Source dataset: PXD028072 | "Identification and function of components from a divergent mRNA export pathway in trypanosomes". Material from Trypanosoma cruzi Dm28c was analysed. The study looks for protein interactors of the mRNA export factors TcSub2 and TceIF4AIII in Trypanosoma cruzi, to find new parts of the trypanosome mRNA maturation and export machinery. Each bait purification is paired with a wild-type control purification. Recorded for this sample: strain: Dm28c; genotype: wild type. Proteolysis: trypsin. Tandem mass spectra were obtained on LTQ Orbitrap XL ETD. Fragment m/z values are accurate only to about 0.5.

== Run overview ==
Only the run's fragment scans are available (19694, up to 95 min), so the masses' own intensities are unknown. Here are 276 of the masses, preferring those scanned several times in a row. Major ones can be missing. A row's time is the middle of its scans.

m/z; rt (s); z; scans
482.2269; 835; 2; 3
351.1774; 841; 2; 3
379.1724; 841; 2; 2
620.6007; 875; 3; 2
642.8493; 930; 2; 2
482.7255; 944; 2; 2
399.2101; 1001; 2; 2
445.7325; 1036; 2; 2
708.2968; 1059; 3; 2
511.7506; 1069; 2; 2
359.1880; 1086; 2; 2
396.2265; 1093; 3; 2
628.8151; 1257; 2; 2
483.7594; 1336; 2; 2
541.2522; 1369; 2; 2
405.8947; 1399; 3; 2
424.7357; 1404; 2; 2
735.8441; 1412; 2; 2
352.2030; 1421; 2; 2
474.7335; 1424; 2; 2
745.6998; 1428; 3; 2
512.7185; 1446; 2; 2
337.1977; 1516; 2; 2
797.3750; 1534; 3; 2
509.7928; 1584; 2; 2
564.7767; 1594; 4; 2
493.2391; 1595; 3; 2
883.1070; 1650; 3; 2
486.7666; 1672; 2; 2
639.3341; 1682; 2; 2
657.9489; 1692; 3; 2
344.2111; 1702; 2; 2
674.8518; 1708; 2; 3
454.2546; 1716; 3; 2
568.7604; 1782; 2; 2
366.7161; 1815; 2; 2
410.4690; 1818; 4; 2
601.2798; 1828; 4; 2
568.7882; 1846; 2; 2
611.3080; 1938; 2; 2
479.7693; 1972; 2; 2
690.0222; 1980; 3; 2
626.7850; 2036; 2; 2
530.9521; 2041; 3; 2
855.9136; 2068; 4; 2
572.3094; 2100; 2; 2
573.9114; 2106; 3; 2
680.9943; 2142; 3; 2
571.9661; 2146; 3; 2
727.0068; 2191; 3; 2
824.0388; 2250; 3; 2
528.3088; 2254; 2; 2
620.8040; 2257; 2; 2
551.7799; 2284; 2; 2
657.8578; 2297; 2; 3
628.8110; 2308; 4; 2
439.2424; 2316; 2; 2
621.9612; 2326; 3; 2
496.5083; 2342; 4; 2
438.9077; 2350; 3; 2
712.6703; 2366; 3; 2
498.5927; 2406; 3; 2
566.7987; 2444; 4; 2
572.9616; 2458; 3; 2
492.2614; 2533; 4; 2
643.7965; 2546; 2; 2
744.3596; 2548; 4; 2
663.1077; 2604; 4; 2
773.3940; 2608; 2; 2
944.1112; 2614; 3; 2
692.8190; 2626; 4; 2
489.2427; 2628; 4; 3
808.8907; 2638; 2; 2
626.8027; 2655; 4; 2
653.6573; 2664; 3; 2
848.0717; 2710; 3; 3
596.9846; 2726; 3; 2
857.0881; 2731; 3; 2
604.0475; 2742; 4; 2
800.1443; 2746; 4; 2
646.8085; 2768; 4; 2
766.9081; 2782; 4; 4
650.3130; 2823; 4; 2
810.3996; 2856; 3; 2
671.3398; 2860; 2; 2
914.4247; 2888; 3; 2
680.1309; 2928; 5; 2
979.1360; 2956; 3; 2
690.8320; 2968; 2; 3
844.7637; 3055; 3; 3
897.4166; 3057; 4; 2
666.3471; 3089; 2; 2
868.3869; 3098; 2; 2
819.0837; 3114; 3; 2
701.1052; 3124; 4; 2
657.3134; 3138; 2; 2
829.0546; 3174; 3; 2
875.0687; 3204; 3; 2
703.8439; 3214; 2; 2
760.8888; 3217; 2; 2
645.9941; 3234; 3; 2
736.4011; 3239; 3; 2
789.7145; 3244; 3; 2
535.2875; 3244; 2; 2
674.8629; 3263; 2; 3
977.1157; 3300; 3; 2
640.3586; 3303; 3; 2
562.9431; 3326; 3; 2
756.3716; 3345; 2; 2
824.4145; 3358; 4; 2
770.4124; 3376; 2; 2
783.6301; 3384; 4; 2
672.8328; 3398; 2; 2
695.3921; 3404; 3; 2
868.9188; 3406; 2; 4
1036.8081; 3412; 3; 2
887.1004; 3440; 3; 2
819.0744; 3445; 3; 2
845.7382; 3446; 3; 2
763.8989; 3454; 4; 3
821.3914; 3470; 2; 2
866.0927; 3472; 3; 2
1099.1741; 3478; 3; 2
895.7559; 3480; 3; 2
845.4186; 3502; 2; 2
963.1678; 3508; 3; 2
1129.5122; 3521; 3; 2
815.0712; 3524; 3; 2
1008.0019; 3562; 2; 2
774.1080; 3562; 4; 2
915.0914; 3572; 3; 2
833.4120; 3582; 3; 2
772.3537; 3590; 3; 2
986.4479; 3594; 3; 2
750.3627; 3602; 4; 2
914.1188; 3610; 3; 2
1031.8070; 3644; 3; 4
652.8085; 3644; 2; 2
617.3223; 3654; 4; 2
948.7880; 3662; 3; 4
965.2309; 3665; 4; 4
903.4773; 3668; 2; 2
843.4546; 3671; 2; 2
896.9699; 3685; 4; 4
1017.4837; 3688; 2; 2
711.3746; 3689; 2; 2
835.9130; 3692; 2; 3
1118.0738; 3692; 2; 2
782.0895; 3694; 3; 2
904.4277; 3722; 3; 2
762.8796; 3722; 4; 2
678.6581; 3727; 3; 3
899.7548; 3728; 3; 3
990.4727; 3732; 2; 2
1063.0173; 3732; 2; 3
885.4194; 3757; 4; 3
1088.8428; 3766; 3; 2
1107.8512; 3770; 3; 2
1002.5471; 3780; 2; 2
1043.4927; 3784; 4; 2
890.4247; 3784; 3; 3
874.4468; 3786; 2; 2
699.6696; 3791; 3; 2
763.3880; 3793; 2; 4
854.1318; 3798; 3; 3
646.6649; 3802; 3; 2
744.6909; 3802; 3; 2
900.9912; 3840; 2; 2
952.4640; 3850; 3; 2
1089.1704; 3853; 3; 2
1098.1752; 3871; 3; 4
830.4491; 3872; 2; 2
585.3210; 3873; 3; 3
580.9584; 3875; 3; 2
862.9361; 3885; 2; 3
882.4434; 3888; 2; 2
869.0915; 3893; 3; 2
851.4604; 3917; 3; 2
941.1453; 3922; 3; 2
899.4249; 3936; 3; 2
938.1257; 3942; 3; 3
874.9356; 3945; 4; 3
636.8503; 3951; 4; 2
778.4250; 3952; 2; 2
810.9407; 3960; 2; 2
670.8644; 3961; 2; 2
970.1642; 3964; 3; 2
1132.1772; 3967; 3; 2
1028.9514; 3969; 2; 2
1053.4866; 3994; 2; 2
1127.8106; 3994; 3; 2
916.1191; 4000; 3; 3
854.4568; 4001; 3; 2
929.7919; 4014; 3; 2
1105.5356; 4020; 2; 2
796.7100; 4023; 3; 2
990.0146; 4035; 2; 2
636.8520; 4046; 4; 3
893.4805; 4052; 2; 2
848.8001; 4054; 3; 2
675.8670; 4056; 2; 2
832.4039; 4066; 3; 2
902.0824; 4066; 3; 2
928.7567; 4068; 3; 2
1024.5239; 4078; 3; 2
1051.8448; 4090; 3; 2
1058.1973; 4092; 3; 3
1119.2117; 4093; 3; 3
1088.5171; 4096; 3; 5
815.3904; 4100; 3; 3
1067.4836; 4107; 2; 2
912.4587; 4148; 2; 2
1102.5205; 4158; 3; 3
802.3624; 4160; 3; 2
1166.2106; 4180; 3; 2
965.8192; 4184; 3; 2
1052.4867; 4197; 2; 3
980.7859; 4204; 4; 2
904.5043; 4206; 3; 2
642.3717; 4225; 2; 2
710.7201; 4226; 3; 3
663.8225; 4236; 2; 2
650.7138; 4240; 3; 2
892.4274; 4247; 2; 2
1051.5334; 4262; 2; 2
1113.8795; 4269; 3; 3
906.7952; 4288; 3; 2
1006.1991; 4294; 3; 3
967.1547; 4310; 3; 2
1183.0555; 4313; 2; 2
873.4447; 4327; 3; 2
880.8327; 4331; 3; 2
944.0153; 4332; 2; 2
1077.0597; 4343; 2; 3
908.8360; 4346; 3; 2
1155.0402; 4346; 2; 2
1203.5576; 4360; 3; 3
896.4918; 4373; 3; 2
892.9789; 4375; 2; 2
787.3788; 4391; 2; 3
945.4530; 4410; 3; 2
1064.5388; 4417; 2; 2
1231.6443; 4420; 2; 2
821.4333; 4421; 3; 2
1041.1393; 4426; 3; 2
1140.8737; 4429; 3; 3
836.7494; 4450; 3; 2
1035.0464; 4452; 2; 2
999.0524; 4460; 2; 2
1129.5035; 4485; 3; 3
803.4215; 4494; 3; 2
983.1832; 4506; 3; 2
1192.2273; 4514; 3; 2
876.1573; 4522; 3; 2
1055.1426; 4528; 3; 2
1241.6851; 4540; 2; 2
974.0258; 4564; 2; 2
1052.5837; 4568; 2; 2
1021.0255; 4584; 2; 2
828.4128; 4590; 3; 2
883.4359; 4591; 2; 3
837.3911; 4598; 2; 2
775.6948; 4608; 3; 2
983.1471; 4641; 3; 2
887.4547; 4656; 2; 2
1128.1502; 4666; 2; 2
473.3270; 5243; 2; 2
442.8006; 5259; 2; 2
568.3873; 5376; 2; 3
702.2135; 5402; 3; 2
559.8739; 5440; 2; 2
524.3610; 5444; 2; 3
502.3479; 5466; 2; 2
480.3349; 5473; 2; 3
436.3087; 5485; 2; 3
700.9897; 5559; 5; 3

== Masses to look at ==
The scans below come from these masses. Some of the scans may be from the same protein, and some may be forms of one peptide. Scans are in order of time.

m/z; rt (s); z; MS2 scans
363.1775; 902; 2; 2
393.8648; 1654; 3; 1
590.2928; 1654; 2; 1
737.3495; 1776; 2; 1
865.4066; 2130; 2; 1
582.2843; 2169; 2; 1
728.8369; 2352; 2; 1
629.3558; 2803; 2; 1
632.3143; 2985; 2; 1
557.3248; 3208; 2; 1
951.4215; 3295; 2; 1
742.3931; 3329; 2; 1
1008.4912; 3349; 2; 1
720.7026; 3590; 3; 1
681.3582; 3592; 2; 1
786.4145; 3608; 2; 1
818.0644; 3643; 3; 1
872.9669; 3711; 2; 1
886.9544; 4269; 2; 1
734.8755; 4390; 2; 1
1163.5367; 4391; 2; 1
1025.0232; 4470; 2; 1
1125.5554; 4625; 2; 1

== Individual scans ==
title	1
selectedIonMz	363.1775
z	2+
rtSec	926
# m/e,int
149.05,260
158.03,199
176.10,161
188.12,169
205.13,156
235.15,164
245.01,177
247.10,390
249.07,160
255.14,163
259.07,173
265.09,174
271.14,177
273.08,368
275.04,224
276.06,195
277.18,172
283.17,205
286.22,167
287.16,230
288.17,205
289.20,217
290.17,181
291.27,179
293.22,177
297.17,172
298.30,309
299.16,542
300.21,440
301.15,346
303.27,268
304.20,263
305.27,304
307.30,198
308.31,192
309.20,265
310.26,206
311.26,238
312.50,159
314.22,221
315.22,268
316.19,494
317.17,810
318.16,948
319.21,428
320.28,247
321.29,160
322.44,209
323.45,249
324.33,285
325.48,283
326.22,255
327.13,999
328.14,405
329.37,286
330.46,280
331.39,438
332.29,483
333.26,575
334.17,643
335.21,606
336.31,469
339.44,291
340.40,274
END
Proposed peptide: no reliable match

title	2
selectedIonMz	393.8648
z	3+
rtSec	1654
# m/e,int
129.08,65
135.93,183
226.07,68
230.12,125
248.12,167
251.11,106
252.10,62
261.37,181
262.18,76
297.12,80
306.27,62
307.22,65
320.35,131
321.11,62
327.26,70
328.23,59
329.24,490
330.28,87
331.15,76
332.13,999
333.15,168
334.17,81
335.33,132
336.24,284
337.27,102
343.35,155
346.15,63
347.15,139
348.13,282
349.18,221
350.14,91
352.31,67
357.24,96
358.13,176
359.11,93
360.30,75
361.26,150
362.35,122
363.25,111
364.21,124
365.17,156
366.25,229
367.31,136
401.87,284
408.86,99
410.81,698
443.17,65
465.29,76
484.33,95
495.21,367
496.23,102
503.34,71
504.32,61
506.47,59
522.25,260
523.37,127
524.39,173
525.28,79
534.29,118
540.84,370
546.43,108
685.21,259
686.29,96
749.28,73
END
Proposed peptide: VLHGDYYANK
Confidence: 99%
Close rivals: none in contention
Fragment annotation: 129.08 y(1)-18, 135.93 immonium Y, 248.12 y(4)^2, 332.13 y(3), 343.35 b(6)^2, 484.33 y(8)^2, 495.21 y(4), 496.23 y(4) iso1, 522.25 b(5), 540.84 y(9)^2, 685.21 b(6), 686.29 b(6) iso1

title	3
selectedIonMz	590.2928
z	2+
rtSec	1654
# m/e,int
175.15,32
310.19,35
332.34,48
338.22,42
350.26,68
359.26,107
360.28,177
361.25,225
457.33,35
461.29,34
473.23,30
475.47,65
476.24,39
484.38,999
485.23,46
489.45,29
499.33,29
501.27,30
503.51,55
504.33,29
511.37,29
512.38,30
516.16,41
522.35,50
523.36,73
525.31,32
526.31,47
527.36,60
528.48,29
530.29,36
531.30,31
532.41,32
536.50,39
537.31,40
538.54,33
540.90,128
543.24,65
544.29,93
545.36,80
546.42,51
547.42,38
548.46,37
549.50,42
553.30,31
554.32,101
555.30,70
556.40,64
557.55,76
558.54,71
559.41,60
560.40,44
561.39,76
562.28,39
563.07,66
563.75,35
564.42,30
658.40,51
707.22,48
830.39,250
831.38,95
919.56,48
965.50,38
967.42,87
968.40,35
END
The same neutral mass as scan 2, in a different charge state and at about the same time. The peaks in common include scan 2's b(5), y(8)^2 and y(9)^2.
Proposed peptide: VLHGDYYANK
Confidence: 99%
Close rivals: none in contention
Fragment annotation: 350.26 b(3), 484.38 y(8)^2, 522.35 b(5), 540.90 y(9)^2, 658.40 y(5), 830.39 y(7), 831.38 y(7) iso1, 919.56 b(8), 967.42 y(8), 968.40 y(8) iso1

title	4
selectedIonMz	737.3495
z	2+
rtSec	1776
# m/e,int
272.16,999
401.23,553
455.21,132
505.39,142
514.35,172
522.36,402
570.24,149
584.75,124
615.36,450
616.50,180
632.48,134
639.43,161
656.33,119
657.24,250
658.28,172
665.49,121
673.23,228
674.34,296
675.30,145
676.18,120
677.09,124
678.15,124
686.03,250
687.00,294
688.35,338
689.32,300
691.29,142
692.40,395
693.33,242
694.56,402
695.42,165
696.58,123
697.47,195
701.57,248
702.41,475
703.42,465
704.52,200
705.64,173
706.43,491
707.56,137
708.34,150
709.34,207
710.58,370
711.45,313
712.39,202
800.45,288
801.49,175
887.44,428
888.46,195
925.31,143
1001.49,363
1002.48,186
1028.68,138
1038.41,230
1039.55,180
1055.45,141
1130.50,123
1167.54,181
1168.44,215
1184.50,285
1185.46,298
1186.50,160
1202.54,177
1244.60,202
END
Proposed peptide: QTNENSANTLEPR
Confidence: 99%
Close rivals: none in contention
Fragment annotation: 272.16 y(2), 401.23 y(3), 455.21 b(4)-18, 514.35 y(4), 570.24 b(5)-17, 615.36 y(5), 616.50 y(5) iso1, 656.33 b(6)-18, 657.24 b(6)-17, 674.34 b(6), 675.30 b(6) iso1, 800.45 y(7), 801.49 y(7) iso1, 887.44 y(8), 888.46 y(8) iso1, 1001.49 y(9), 1002.48 y(9) iso1, 1055.45 b(10)-18, 1130.50 y(10), 1184.50 b(11)-18, 1185.46 b(11)-17, 1186.50 b(11)-17 iso1, 1202.54 b(11), 1244.60 y(11)

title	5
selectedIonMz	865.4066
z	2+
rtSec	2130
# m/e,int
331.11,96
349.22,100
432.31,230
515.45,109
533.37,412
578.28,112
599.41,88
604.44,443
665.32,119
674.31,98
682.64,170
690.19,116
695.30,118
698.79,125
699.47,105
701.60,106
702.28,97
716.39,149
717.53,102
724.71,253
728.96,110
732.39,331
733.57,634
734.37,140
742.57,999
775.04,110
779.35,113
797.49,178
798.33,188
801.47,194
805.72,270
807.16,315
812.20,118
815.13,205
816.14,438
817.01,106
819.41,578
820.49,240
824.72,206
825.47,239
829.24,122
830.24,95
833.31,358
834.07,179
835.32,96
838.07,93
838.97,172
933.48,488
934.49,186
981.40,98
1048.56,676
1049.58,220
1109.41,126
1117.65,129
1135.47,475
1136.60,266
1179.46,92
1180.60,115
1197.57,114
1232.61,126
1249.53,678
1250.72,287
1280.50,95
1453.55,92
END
Proposed peptide: VFSM[+15.9949]NSDNSQATTAIK
Confidence: 99%
Close rivals: none in contention
Fragment annotation: 331.11 y(3), 432.31 y(4), 533.37 y(5), 578.28 b(5)-17, 604.44 y(6), 665.32 b(6)-17, 698.79 y(13)^2, 732.39 y(7), 742.57 y(14)^2, 779.35 b(7)-18, 797.49 b(7), 801.47 y(8)-18, 816.14 y(15)^2, 819.41 y(8), 820.49 y(8) iso1, 933.48 y(9), 934.49 y(9) iso1, 981.40 b(9)-17, 1048.56 y(10), 1049.58 y(10) iso1, 1109.41 b(10)-17, 1135.47 y(11), 1136.60 y(11) iso1, 1179.46 b(11)-18, 1197.57 b(11), 1232.61 y(12)-17, 1249.53 y(12), 1250.72 y(12) iso1, 1280.50 b(12)-18, 1453.55 b(14)-17

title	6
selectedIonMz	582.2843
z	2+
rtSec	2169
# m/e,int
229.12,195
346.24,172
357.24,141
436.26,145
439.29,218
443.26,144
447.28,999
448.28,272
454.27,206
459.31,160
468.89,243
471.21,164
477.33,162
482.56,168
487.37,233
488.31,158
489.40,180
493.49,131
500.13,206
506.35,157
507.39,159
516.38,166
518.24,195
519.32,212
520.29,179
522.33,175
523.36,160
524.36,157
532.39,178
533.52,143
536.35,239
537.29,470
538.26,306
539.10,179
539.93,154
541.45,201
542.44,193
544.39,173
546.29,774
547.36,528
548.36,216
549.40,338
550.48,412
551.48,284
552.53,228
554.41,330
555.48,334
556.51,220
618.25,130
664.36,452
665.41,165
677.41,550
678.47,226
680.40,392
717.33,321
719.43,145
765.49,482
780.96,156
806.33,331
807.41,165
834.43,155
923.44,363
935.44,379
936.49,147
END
Proposed peptide: LDEEMVTAQK
Confidence: 99%
Close rivals: none in contention
Fragment annotation: 229.12 b(2), 346.24 y(3), 447.28 y(4), 448.28 y(4) iso1, 459.31 a(4) or y(8)-18^2, 546.29 y(5), 618.25 b(5), 677.41 y(6), 678.47 y(6) iso1, 717.33 b(6), 806.33 y(7), 807.41 y(7) iso1, 935.44 y(8), 936.49 y(8) iso1

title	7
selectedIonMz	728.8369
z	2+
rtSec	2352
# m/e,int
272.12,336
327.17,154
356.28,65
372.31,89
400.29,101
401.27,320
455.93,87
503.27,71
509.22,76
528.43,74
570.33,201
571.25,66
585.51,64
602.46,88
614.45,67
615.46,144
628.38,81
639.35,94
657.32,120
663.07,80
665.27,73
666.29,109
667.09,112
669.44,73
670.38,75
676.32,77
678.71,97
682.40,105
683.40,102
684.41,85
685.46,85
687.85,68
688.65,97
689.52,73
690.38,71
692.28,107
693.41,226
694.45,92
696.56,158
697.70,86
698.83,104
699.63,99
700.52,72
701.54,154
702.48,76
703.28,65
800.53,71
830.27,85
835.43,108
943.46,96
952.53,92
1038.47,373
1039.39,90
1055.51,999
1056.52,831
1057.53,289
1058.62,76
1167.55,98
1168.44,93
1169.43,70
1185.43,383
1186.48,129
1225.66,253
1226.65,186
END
Against scan 4, this peptide measures about 17.03 Da lighter. The peaks in common include that scan's y(2), y(3), y(5) and y(7). Shifted by that mass: that scan's b(6) to 657.32, b(11) to 1185.43.
Proposed peptide: [-17.0265]-QTNENSANTLEPR
Confidence: 99%
Close rivals: none in contention
Fragment annotation: 272.12 y(2), 327.17 b(3), 356.28 y(6)-18^2, 401.27 y(3), 570.33 b(5), 571.25 b(5) iso1, 615.46 y(5), 639.35 b(6)-18, 657.32 b(6), 800.53 y(7), 943.46 b(9), 1038.47 b(10)-18, 1039.39 b(10)-18 iso1, 1167.55 b(11)-18, 1185.43 b(11), 1186.48 b(11) iso1

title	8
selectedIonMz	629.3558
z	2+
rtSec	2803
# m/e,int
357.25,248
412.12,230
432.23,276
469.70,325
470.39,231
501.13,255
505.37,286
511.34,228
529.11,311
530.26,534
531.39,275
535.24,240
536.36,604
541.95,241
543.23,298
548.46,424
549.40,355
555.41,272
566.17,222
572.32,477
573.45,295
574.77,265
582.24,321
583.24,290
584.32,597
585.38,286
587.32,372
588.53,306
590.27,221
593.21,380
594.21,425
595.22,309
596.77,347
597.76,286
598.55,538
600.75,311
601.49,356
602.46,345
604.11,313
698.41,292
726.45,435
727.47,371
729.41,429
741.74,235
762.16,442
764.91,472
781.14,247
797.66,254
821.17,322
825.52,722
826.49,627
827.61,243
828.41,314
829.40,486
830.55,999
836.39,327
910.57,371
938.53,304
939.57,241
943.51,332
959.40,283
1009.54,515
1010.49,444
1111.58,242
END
Proposed peptide: not identified

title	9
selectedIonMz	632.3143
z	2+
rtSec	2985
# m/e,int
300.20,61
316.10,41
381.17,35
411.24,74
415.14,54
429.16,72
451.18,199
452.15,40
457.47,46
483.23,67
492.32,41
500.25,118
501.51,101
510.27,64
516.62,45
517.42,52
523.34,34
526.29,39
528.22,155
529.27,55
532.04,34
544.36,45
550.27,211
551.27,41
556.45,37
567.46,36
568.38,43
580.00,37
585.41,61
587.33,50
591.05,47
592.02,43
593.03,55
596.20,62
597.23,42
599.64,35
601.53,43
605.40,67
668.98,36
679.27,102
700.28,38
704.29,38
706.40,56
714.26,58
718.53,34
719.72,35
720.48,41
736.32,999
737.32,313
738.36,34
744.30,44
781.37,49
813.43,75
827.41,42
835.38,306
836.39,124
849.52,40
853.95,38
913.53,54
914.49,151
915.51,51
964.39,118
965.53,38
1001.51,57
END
Proposed peptide: LGEEVGEVFER
Confidence: 99%
Close rivals: none in contention
Fragment annotation: 300.20 b(3), 411.24 b(4)-18, 429.16 b(4), 451.18 y(3), 452.15 y(3) iso1, 500.25 a(5), 510.27 b(5)-18, 528.22 b(5), 529.27 b(5) iso1, 550.27 y(4), 551.27 y(4) iso1, 679.27 y(5), 714.26 b(7), 736.32 y(6), 737.32 y(6) iso1, 813.43 b(8), 835.38 y(7), 836.39 y(7) iso1, 964.39 y(8), 965.53 y(8) iso1

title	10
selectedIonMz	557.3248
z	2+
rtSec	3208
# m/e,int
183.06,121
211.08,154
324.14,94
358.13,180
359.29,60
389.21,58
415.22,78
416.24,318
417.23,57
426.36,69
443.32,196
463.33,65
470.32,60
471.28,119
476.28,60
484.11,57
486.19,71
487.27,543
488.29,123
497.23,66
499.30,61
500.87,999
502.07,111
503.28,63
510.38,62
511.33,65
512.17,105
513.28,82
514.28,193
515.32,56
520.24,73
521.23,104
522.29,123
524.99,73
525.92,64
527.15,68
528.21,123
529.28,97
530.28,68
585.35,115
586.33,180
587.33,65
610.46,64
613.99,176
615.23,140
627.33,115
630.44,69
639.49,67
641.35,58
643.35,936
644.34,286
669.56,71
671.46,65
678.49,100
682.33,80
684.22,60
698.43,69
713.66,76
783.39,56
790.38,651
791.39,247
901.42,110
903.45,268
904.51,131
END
Proposed peptide: IPLFGVAPSGR
Confidence: 99%
Close rivals: none in contention
Fragment annotation: 183.06 a(2), 211.08 b(2), 324.14 b(3), 416.24 y(4), 417.23 y(4) iso1, 443.32 a(4), 471.28 b(4), 487.27 y(5), 488.29 y(5) iso1, 500.87 y(10)^2, 510.38 b(5)-18, 528.21 b(5), 586.33 y(6), 587.33 y(6) iso1, 627.33 b(6), 643.35 y(7), 644.34 y(7) iso1, 698.43 b(7), 790.38 y(8), 791.39 y(8) iso1, 903.45 y(9), 904.51 y(9) iso1

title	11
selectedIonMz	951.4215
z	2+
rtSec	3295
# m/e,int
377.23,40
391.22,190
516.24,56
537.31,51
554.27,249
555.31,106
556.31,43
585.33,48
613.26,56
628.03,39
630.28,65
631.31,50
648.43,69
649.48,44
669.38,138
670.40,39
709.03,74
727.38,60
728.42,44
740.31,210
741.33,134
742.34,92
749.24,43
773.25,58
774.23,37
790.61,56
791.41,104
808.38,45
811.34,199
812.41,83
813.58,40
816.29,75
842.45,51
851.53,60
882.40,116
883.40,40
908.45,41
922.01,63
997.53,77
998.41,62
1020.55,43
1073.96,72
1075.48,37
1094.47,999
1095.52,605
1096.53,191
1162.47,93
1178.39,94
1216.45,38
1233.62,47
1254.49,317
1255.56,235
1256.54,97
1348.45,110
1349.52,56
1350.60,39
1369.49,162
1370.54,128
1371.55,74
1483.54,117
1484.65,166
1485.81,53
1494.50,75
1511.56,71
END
Proposed peptide: LSAFNDC[+57.0215]PDAAADYPFK
Confidence: 99%
Close rivals: none in contention
Fragment annotation: 391.22 y(3), 516.24 b(5)-17, 537.31 y(4)-17, 554.27 y(4), 555.31 y(4) iso1, 630.28 b(6)-18, 669.38 y(5), 670.40 y(5) iso1, 740.31 y(6), 808.38 b(7), 811.34 y(7), 812.41 y(7) iso1, 851.53 y(15)^2, 882.40 y(8), 883.40 y(8) iso1, 997.53 y(9), 998.41 y(9) iso1, 1094.47 y(10), 1095.52 y(10) iso1, 1162.47 b(11), 1216.45 b(12)-17, 1233.62 b(12), 1254.49 y(11), 1255.56 y(11) iso1, 1348.45 b(13), 1349.52 b(13) iso1, 1369.49 y(12), 1370.54 y(12) iso1, 1483.54 y(13), 1494.50 b(14)-17, 1511.56 b(14)

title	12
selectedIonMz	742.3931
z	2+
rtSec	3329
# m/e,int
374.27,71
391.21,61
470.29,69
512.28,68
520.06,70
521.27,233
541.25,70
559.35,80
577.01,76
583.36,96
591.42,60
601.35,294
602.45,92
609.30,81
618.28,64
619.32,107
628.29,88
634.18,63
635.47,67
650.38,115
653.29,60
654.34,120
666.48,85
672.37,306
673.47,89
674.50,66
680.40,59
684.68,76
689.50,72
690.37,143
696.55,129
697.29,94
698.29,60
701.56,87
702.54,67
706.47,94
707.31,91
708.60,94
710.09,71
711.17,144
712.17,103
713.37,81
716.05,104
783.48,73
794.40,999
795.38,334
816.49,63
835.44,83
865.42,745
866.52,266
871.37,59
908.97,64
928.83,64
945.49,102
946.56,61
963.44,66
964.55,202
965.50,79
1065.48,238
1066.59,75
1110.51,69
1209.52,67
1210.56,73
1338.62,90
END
Proposed peptide: ASFITVAGSEFVQK
Confidence: 99%
Close rivals: none in contention
Fragment annotation: 374.27 y(3), 391.21 a(4), 521.27 y(4), 591.42 a(6), 601.35 b(6)-18, 602.45 b(6)-18 iso1, 619.32 b(6), 650.38 y(5), 654.34 y(12)-18^2, 672.37 b(7)-18, 673.47 b(7)-18 iso1, 690.37 b(7), 794.40 y(7), 795.38 y(7) iso1, 816.49 b(9)-18, 865.42 y(8), 866.52 y(8) iso1, 945.49 b(10)-18, 963.44 b(10), 964.55 y(9), 965.50 y(9) iso1, 1065.48 y(10), 1066.59 y(10) iso1, 1110.51 b(11), 1209.52 b(12)

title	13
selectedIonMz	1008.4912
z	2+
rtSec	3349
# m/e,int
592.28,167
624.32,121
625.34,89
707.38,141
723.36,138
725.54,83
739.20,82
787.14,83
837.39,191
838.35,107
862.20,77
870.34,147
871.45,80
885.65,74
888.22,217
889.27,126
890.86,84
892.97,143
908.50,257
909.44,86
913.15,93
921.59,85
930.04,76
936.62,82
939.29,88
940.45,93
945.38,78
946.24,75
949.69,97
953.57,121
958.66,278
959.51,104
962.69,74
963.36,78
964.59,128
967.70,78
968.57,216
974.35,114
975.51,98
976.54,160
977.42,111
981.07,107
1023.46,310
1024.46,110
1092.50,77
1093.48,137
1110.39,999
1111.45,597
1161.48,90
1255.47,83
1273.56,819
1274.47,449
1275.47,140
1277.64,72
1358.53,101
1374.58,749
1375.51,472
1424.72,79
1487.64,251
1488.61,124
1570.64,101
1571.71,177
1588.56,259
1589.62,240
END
Proposed peptide: INTVTLTYSDANMFNSPK
Confidence: 99%
Close rivals: none in contention
Fragment annotation: 592.28 y(5), 624.32 b(6)-18, 723.36 y(6), 837.39 y(7), 838.35 y(7) iso1, 908.50 y(8), 909.44 y(8) iso1, 976.54 b(9)-17, 977.42 b(9)-17 iso1, 1023.46 y(9), 1024.46 y(9) iso1, 1092.50 y(10)-18, 1093.48 y(10)-17, 1110.39 y(10), 1111.45 y(10) iso1, 1161.48 b(11)-18, 1273.56 y(11), 1274.47 y(11) iso1, 1374.58 y(12), 1375.51 y(12) iso1, 1424.72 b(13), 1487.64 y(13), 1488.61 y(13) iso1, 1571.71 b(14)

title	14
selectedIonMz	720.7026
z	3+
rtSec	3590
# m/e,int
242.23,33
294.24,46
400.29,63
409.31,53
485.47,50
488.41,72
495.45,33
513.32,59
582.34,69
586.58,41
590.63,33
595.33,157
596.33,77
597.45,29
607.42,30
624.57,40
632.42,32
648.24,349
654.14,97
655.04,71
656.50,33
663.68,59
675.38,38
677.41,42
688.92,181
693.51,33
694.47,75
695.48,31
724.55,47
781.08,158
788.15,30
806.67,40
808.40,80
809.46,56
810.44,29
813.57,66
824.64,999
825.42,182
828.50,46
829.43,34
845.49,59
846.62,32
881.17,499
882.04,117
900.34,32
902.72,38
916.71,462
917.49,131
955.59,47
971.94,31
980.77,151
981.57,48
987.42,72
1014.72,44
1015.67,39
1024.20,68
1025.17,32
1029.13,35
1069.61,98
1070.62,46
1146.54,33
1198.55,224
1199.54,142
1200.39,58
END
Proposed peptide: LSQAISLAEFISSTSHPTDR
Confidence: 99%
Close rivals: none in contention
Fragment annotation: 400.29 b(4), 488.41 y(4), 495.45 b(5)-18, 513.32 b(5), 607.42 y(5)-18, 624.57 y(11)^2, 648.24 y(18)-18^3, 654.14 y(18)^3, 688.92 y(12)^2, 694.47 y(6)-18, 724.55 y(13)^2, 781.08 y(14)^2, 813.57 y(7), 824.64 y(15)^2, 881.17 y(16)^2, 916.71 y(17)^2, 980.77 y(18)^2, 987.42 y(9), 1024.20 y(19)^2

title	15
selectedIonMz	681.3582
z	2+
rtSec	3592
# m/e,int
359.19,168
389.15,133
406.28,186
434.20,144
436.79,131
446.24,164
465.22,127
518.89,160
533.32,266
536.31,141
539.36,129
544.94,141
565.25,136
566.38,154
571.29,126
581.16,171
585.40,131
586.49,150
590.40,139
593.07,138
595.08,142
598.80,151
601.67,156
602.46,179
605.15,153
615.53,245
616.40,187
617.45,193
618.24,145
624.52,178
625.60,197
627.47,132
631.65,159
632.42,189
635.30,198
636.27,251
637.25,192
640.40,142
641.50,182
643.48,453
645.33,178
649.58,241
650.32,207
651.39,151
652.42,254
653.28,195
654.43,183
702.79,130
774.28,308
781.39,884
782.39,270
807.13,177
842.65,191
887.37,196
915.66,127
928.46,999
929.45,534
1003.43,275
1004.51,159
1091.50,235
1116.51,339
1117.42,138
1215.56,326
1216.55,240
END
Proposed peptide: VGNYFTFSSLVK
Confidence: 99%
Close rivals: none in contention
Fragment annotation: 359.19 y(3), 434.20 b(4), 446.24 y(4), 533.32 y(5), 581.16 b(5), 781.39 y(7), 782.39 y(7) iso1, 928.46 y(8), 929.45 y(8) iso1, 1003.43 b(9), 1004.51 b(9) iso1, 1091.50 y(9), 1116.51 b(10), 1117.42 b(10) iso1, 1215.56 b(11), 1216.55 b(11) iso1

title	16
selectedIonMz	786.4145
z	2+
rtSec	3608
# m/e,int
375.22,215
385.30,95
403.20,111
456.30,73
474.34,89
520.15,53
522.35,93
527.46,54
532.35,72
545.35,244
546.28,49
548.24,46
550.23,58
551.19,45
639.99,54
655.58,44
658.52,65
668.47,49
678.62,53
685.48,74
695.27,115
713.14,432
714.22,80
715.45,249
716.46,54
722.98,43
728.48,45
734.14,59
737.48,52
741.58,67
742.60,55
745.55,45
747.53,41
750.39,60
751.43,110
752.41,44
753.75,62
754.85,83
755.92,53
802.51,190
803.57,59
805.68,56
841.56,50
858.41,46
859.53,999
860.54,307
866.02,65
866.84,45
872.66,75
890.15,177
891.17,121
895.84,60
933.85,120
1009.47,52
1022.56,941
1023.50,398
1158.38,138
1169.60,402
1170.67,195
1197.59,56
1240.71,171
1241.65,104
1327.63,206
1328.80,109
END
Proposed peptide: FPSAFYGSGIAVISR
Confidence: 99%
Close rivals: none in contention
Fragment annotation: 375.22 y(3), 385.30 b(4)-18, 403.20 b(4), 456.30 y(4)-18, 474.34 y(4), 522.35 a(5), 532.35 b(5)-18, 545.35 y(5), 546.28 y(5) iso1, 550.23 b(5), 658.52 y(6), 685.48 a(6), 695.27 b(6)-18, 713.14 y(14)^2 or b(6), 715.45 y(7), 716.46 y(7) iso1, 802.51 y(8), 803.57 y(8) iso1, 841.56 y(9)-18, 859.53 y(9), 860.54 y(9) iso1, 1009.47 b(10)-18, 1022.56 y(10), 1023.50 y(10) iso1, 1169.60 y(11), 1170.67 y(11) iso1, 1197.59 b(12), 1240.71 y(12), 1241.65 y(12) iso1, 1327.63 y(13), 1328.80 y(13) iso1

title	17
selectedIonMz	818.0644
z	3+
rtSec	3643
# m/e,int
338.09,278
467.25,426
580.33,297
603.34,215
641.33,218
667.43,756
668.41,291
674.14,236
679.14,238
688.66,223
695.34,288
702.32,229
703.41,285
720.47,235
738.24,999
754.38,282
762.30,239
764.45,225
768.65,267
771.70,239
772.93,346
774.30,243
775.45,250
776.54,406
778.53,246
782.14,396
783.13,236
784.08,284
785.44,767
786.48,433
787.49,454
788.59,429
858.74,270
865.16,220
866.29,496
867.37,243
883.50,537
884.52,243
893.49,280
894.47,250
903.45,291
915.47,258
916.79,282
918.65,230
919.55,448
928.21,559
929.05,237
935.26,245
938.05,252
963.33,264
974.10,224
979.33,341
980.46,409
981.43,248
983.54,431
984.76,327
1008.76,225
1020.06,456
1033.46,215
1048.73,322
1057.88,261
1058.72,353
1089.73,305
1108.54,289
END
Proposed peptide: EQVLQDVASC[+57.0215]TLQNGAASLEYR
Confidence: 99%
Close rivals: none in contention
Fragment annotation: 338.09 y(2), 467.25 y(3), 580.33 y(4), 667.43 y(5), 668.41 y(5) iso1, 695.34 b(6)-18, 738.24 y(6), 785.44 y(14)^2, 883.50 b(8), 884.52 b(8) iso1, 893.49 b(17)^2, 928.21 y(17)^2, 980.46 y(9), 981.43 y(9) iso1, 1048.73 y(19)^2, 1108.54 y(10)

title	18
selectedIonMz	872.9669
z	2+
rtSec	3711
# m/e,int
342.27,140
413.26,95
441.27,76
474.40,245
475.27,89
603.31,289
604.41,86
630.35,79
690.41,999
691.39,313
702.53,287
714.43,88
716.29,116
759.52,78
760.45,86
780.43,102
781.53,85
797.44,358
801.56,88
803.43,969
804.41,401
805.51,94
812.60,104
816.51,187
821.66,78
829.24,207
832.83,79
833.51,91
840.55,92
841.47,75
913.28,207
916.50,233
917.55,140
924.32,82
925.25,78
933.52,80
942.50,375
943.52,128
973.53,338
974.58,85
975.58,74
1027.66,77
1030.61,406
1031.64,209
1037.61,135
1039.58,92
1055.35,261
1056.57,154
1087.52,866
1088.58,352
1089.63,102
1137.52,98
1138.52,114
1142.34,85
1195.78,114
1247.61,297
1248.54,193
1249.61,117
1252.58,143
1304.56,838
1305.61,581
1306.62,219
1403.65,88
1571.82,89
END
Proposed peptide: ILDVGC[+57.0215]GGGILSESLVR
Confidence: 99%
Close rivals: none in contention
Fragment annotation: 342.27 b(3), 413.26 a(4), 441.27 b(4), 474.40 y(4), 475.27 y(4) iso1, 603.31 y(5), 604.41 y(5) iso1, 630.35 a(6), 690.41 y(6), 691.39 y(6) iso1, 702.53 y(14)^2, 803.43 y(7), 804.41 y(7) iso1, 816.51 y(16)^2, 829.24 b(9), 916.50 y(8), 917.55 y(8) iso1, 924.32 b(10)-18, 942.50 b(10), 943.52 b(10) iso1, 973.53 y(9), 974.58 y(9) iso1, 1027.66 a(11), 1030.61 y(10), 1031.64 y(10) iso1, 1037.61 b(11)-18, 1055.35 b(11), 1087.52 y(11), 1088.58 y(11) iso1, 1247.61 y(12), 1248.54 y(12) iso1, 1304.56 y(13), 1305.61 y(13) iso1, 1403.65 y(14)

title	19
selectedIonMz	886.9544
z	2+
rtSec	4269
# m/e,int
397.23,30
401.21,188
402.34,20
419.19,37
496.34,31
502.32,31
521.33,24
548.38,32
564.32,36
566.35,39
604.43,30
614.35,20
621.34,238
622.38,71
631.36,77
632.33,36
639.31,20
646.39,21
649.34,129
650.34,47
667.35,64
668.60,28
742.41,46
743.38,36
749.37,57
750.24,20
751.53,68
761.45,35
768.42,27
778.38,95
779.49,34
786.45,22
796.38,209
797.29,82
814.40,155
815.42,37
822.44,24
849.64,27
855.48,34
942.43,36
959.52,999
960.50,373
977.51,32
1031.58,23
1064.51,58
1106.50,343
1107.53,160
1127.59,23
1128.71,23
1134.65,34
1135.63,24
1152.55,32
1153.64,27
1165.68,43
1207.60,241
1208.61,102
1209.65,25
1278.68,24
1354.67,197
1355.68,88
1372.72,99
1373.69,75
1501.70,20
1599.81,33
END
Proposed peptide: SALFFTFPLQGYPER
Confidence: 99%
Close rivals: none in contention
Fragment annotation: 401.21 y(3) or b(4)-18, 419.19 b(4), 548.38 b(5)-18, 564.32 y(4), 566.35 b(5), 621.34 y(5), 622.38 y(5) iso1, 639.31 a(6), 649.34 b(6)-18, 667.35 b(6), 749.37 y(6), 750.24 y(6) iso1, 751.53 y(12)^2, 786.45 a(7), 796.38 b(7)-18, 797.29 b(7)-18 iso1, 814.40 b(7), 815.42 b(7) iso1, 942.43 y(8)-17, 959.52 y(8), 960.50 y(8) iso1, 1106.50 y(9), 1107.53 y(9) iso1, 1134.65 b(10)-18, 1152.55 b(10), 1153.64 b(10) iso1, 1207.60 y(10), 1208.61 y(10) iso1, 1209.65 b(11), 1354.67 y(11), 1372.72 b(12), 1373.69 b(12) iso1, 1501.70 y(12)

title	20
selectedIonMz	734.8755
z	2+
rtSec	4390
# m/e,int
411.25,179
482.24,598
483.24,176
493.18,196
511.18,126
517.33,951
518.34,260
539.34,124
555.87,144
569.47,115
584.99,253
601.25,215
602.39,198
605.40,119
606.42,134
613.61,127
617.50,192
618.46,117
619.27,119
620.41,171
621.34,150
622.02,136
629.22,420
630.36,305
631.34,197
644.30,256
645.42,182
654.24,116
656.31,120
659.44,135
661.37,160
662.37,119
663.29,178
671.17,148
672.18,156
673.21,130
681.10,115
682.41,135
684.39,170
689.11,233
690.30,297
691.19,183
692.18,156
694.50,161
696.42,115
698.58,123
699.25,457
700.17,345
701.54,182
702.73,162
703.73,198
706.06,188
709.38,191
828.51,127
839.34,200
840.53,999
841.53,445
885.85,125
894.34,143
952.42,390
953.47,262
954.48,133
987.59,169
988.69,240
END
Proposed peptide: [-17.0265]-QPSDAFPLILNDR
Confidence: 90%
Close rivals: none in contention
Fragment annotation: 411.25 b(4), 482.24 b(5), 483.24 b(5) iso1, 517.33 y(4), 518.34 y(4) iso1, 629.22 b(6), 839.34 b(8), 840.53 y(7), 841.53 y(7) iso1, 952.42 b(9), 953.47 b(9) iso1, 987.59 y(8)

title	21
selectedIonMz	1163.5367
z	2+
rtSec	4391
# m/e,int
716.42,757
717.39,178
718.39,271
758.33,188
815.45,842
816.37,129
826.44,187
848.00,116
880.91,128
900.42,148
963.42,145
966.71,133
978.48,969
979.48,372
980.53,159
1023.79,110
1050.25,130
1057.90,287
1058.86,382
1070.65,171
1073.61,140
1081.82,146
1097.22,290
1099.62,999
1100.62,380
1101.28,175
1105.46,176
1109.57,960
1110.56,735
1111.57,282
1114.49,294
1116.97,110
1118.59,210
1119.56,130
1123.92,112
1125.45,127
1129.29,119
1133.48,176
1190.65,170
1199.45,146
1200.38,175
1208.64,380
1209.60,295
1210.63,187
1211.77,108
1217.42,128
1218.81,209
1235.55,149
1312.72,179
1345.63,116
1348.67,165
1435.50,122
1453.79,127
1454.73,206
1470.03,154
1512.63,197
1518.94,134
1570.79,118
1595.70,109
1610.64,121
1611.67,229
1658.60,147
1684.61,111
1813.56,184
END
Proposed peptide: ADLDVEDDNMVMYVTNNLVR
Confidence: 90%
Close rivals: none in contention
Fragment annotation: 716.42 y(6), 717.39 y(6) iso1, 758.33 b(7), 815.45 y(7), 816.37 y(7) iso1, 978.48 y(8), 979.48 y(8) iso1, 1070.65 y(18)^2, 1109.57 y(9), 1110.56 y(9) iso1, 1190.65 y(10)-18, 1199.45 b(11)-18, 1200.38 b(11)-17, 1208.64 y(10), 1209.60 y(10) iso1, 1217.42 b(11), 1348.67 b(12), 1453.79 y(12), 1610.64 b(14)

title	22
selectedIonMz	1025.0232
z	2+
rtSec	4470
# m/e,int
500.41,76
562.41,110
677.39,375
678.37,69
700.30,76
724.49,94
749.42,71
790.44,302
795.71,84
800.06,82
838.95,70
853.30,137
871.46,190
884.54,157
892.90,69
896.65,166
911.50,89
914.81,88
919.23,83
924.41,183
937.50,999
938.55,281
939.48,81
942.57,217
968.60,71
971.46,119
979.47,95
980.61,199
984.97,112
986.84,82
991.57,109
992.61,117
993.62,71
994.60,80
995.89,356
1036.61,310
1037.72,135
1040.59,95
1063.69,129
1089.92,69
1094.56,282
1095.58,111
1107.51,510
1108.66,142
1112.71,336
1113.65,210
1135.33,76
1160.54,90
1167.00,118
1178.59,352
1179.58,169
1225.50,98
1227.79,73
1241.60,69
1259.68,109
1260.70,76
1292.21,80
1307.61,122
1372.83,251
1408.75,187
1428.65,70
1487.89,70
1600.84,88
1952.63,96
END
Proposed peptide: AEVEVLTEAAVFLDDSVNK
Confidence: 99%
Close rivals: none in contention
Fragment annotation: 500.41 a(5), 562.41 y(5), 677.39 y(6), 678.37 y(6) iso1, 724.49 b(7)-18, 790.44 y(7), 871.46 b(8), 937.50 y(8), 938.55 y(8) iso1, 942.57 b(9), 980.61 y(18)-18^2, 1036.61 y(9), 1037.72 y(9) iso1, 1094.56 b(11)-18, 1095.58 b(11)-18 iso1, 1107.51 y(10), 1108.66 y(10) iso1, 1112.71 b(11), 1113.65 b(11) iso1, 1160.54 y(11)-18, 1178.59 y(11), 1179.58 y(11) iso1, 1241.60 b(12)-18, 1259.68 b(12), 1260.70 b(12) iso1, 1307.61 y(12), 1372.83 b(13), 1408.75 y(13), 1487.89 b(14)

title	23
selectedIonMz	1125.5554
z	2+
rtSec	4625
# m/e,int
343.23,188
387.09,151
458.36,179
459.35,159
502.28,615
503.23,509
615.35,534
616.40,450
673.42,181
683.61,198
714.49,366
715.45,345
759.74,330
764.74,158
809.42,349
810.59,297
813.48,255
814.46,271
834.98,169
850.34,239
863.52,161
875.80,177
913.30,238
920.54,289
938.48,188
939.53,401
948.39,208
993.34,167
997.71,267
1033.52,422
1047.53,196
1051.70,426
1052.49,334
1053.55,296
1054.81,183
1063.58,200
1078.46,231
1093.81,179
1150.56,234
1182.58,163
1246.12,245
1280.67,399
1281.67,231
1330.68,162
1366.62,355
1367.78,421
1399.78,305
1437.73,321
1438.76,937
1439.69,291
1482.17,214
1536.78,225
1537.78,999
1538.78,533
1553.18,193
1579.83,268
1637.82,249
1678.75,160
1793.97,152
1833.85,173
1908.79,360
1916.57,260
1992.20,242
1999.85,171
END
Proposed peptide: [-17.0265]-QQFDLVVASEVIEHVDDAPR
Confidence: 99%
Close rivals: none in contention
Fragment annotation: 343.23 y(3), 387.09 b(3), 458.36 y(4), 502.28 b(4), 615.35 b(5), 714.49 b(6), 809.42 y(7), 813.48 b(7), 920.54 y(8)-18, 938.48 y(8), 1033.52 y(9)-18, 1051.70 y(9), 1150.56 y(10), 1182.58 b(11)-17, 1366.62 y(12), 1437.73 y(13), 1536.78 y(14)

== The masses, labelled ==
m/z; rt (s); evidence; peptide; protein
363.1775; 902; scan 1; not assigned; -
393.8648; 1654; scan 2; VLHGDYYANK; Eukaryotic translation initiation factor 3 subunit (V5BLM5)
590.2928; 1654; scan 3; VLHGDYYANK; Eukaryotic translation initiation factor 3 subunit (V5BLM5)
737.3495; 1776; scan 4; QTNENSANTLEPR; Eukaryotic translation initiation factor 3 subunit (V5BLM5)
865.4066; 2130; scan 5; VFSM[+15.9949]NSDNSQATTAIK; Eukaryotic translation initiation factor 3 subunit (V5BLM5)
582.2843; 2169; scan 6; LDEEMVTAQK; Nucleoporin (V5DBS9)
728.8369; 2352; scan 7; [-17.0265]-QTNENSANTLEPR; Eukaryotic translation initiation factor 3 subunit (V5BLM5)
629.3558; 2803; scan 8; not assigned; -
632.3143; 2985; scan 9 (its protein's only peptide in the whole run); LGEEVGEVFER; Nitrate reductase (V5B7R2) (rests on one peptide)
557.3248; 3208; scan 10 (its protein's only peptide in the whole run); IPLFGVAPSGR; Tob55 (V5D9V3) (rests on one peptide)
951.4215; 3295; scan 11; LSAFNDC[+57.0215]PDAAADYPFK; Eukaryotic translation initiation factor 3 subunit (V5BLM5)
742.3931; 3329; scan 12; ASFITVAGSEFVQK; Putative proteasome regulatory ATPase subunit 3 (A0A2V2UZA3)
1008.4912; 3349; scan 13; INTVTLTYSDANMFNSPK; Eukaryotic translation initiation factor 3 subunit (V5BLM5)
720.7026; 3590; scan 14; LSQAISLAEFISSTSHPTDR; Eukaryotic translation initiation factor 3 subunit (V5BLM5)
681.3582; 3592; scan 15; VGNYFTFSSLVK; Cilia- and flagella-associated protein 43 (A0A2V2WW79)
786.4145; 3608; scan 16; FPSAFYGSGIAVISR; Eukaryotic translation initiation factor 3 subunit (V5BLM5)
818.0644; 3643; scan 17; EQVLQDVASC[+57.0215]TLQNGAASLEYR; Ubiquinone biosynthesis O-methyltransferase, mitochondrial (V5BT82)
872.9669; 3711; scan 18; ILDVGC[+57.0215]GGGILSESLVR; Ubiquinone biosynthesis O-methyltransferase, mitochondrial (V5BT82)
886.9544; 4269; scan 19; SALFFTFPLQGYPER; Eukaryotic translation initiation factor 3 subunit (V5BLM5)
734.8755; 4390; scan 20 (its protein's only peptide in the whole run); [-17.0265]-QPSDAFPLILNDR; FAD/NAD(P)-binding domain-containing protein (V5DIL8) (rests on one peptide)
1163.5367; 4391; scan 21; ADLDVEDDNMVMYVTNNLVR; Nucleoporin (V5DBS9)
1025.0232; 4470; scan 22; AEVEVLTEAAVFLDDSVNK; Eukaryotic translation initiation factor 3 subunit (V5BLM5)
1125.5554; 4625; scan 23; [-17.0265]-QQFDLVVASEVIEHVDDAPR; Ubiquinone biosynthesis O-methyltransferase, mitochondrial (V5BT82)

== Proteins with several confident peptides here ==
- Scans 2, 3, 4, 5, 7, 11, 13, 14, 16, 19 and 22: 9 peptides of Eukaryotic translation initiation factor 3 subunit (TCDM_06133, V5BLM5). These scans cover residues 69-83, 88-112, 168-187, 238-255, 281-297, 353-365, 416-434 and 510-525 of its 597 residues.
- Scans 6 and 21: 2 peptides of Nucleoporin (TCDM_06816, V5DBS9). These scans cover residues 536-555 and 1044-1053 of its 1184 residues.
- Scans 17, 18 and 23: 3 peptides of Ubiquinone biosynthesis O-methyltransferase, mitochondrial (TCDM_00051, V5BT82). These scans cover residues 65-81, 104-125 and 138-157 of its 272 residues.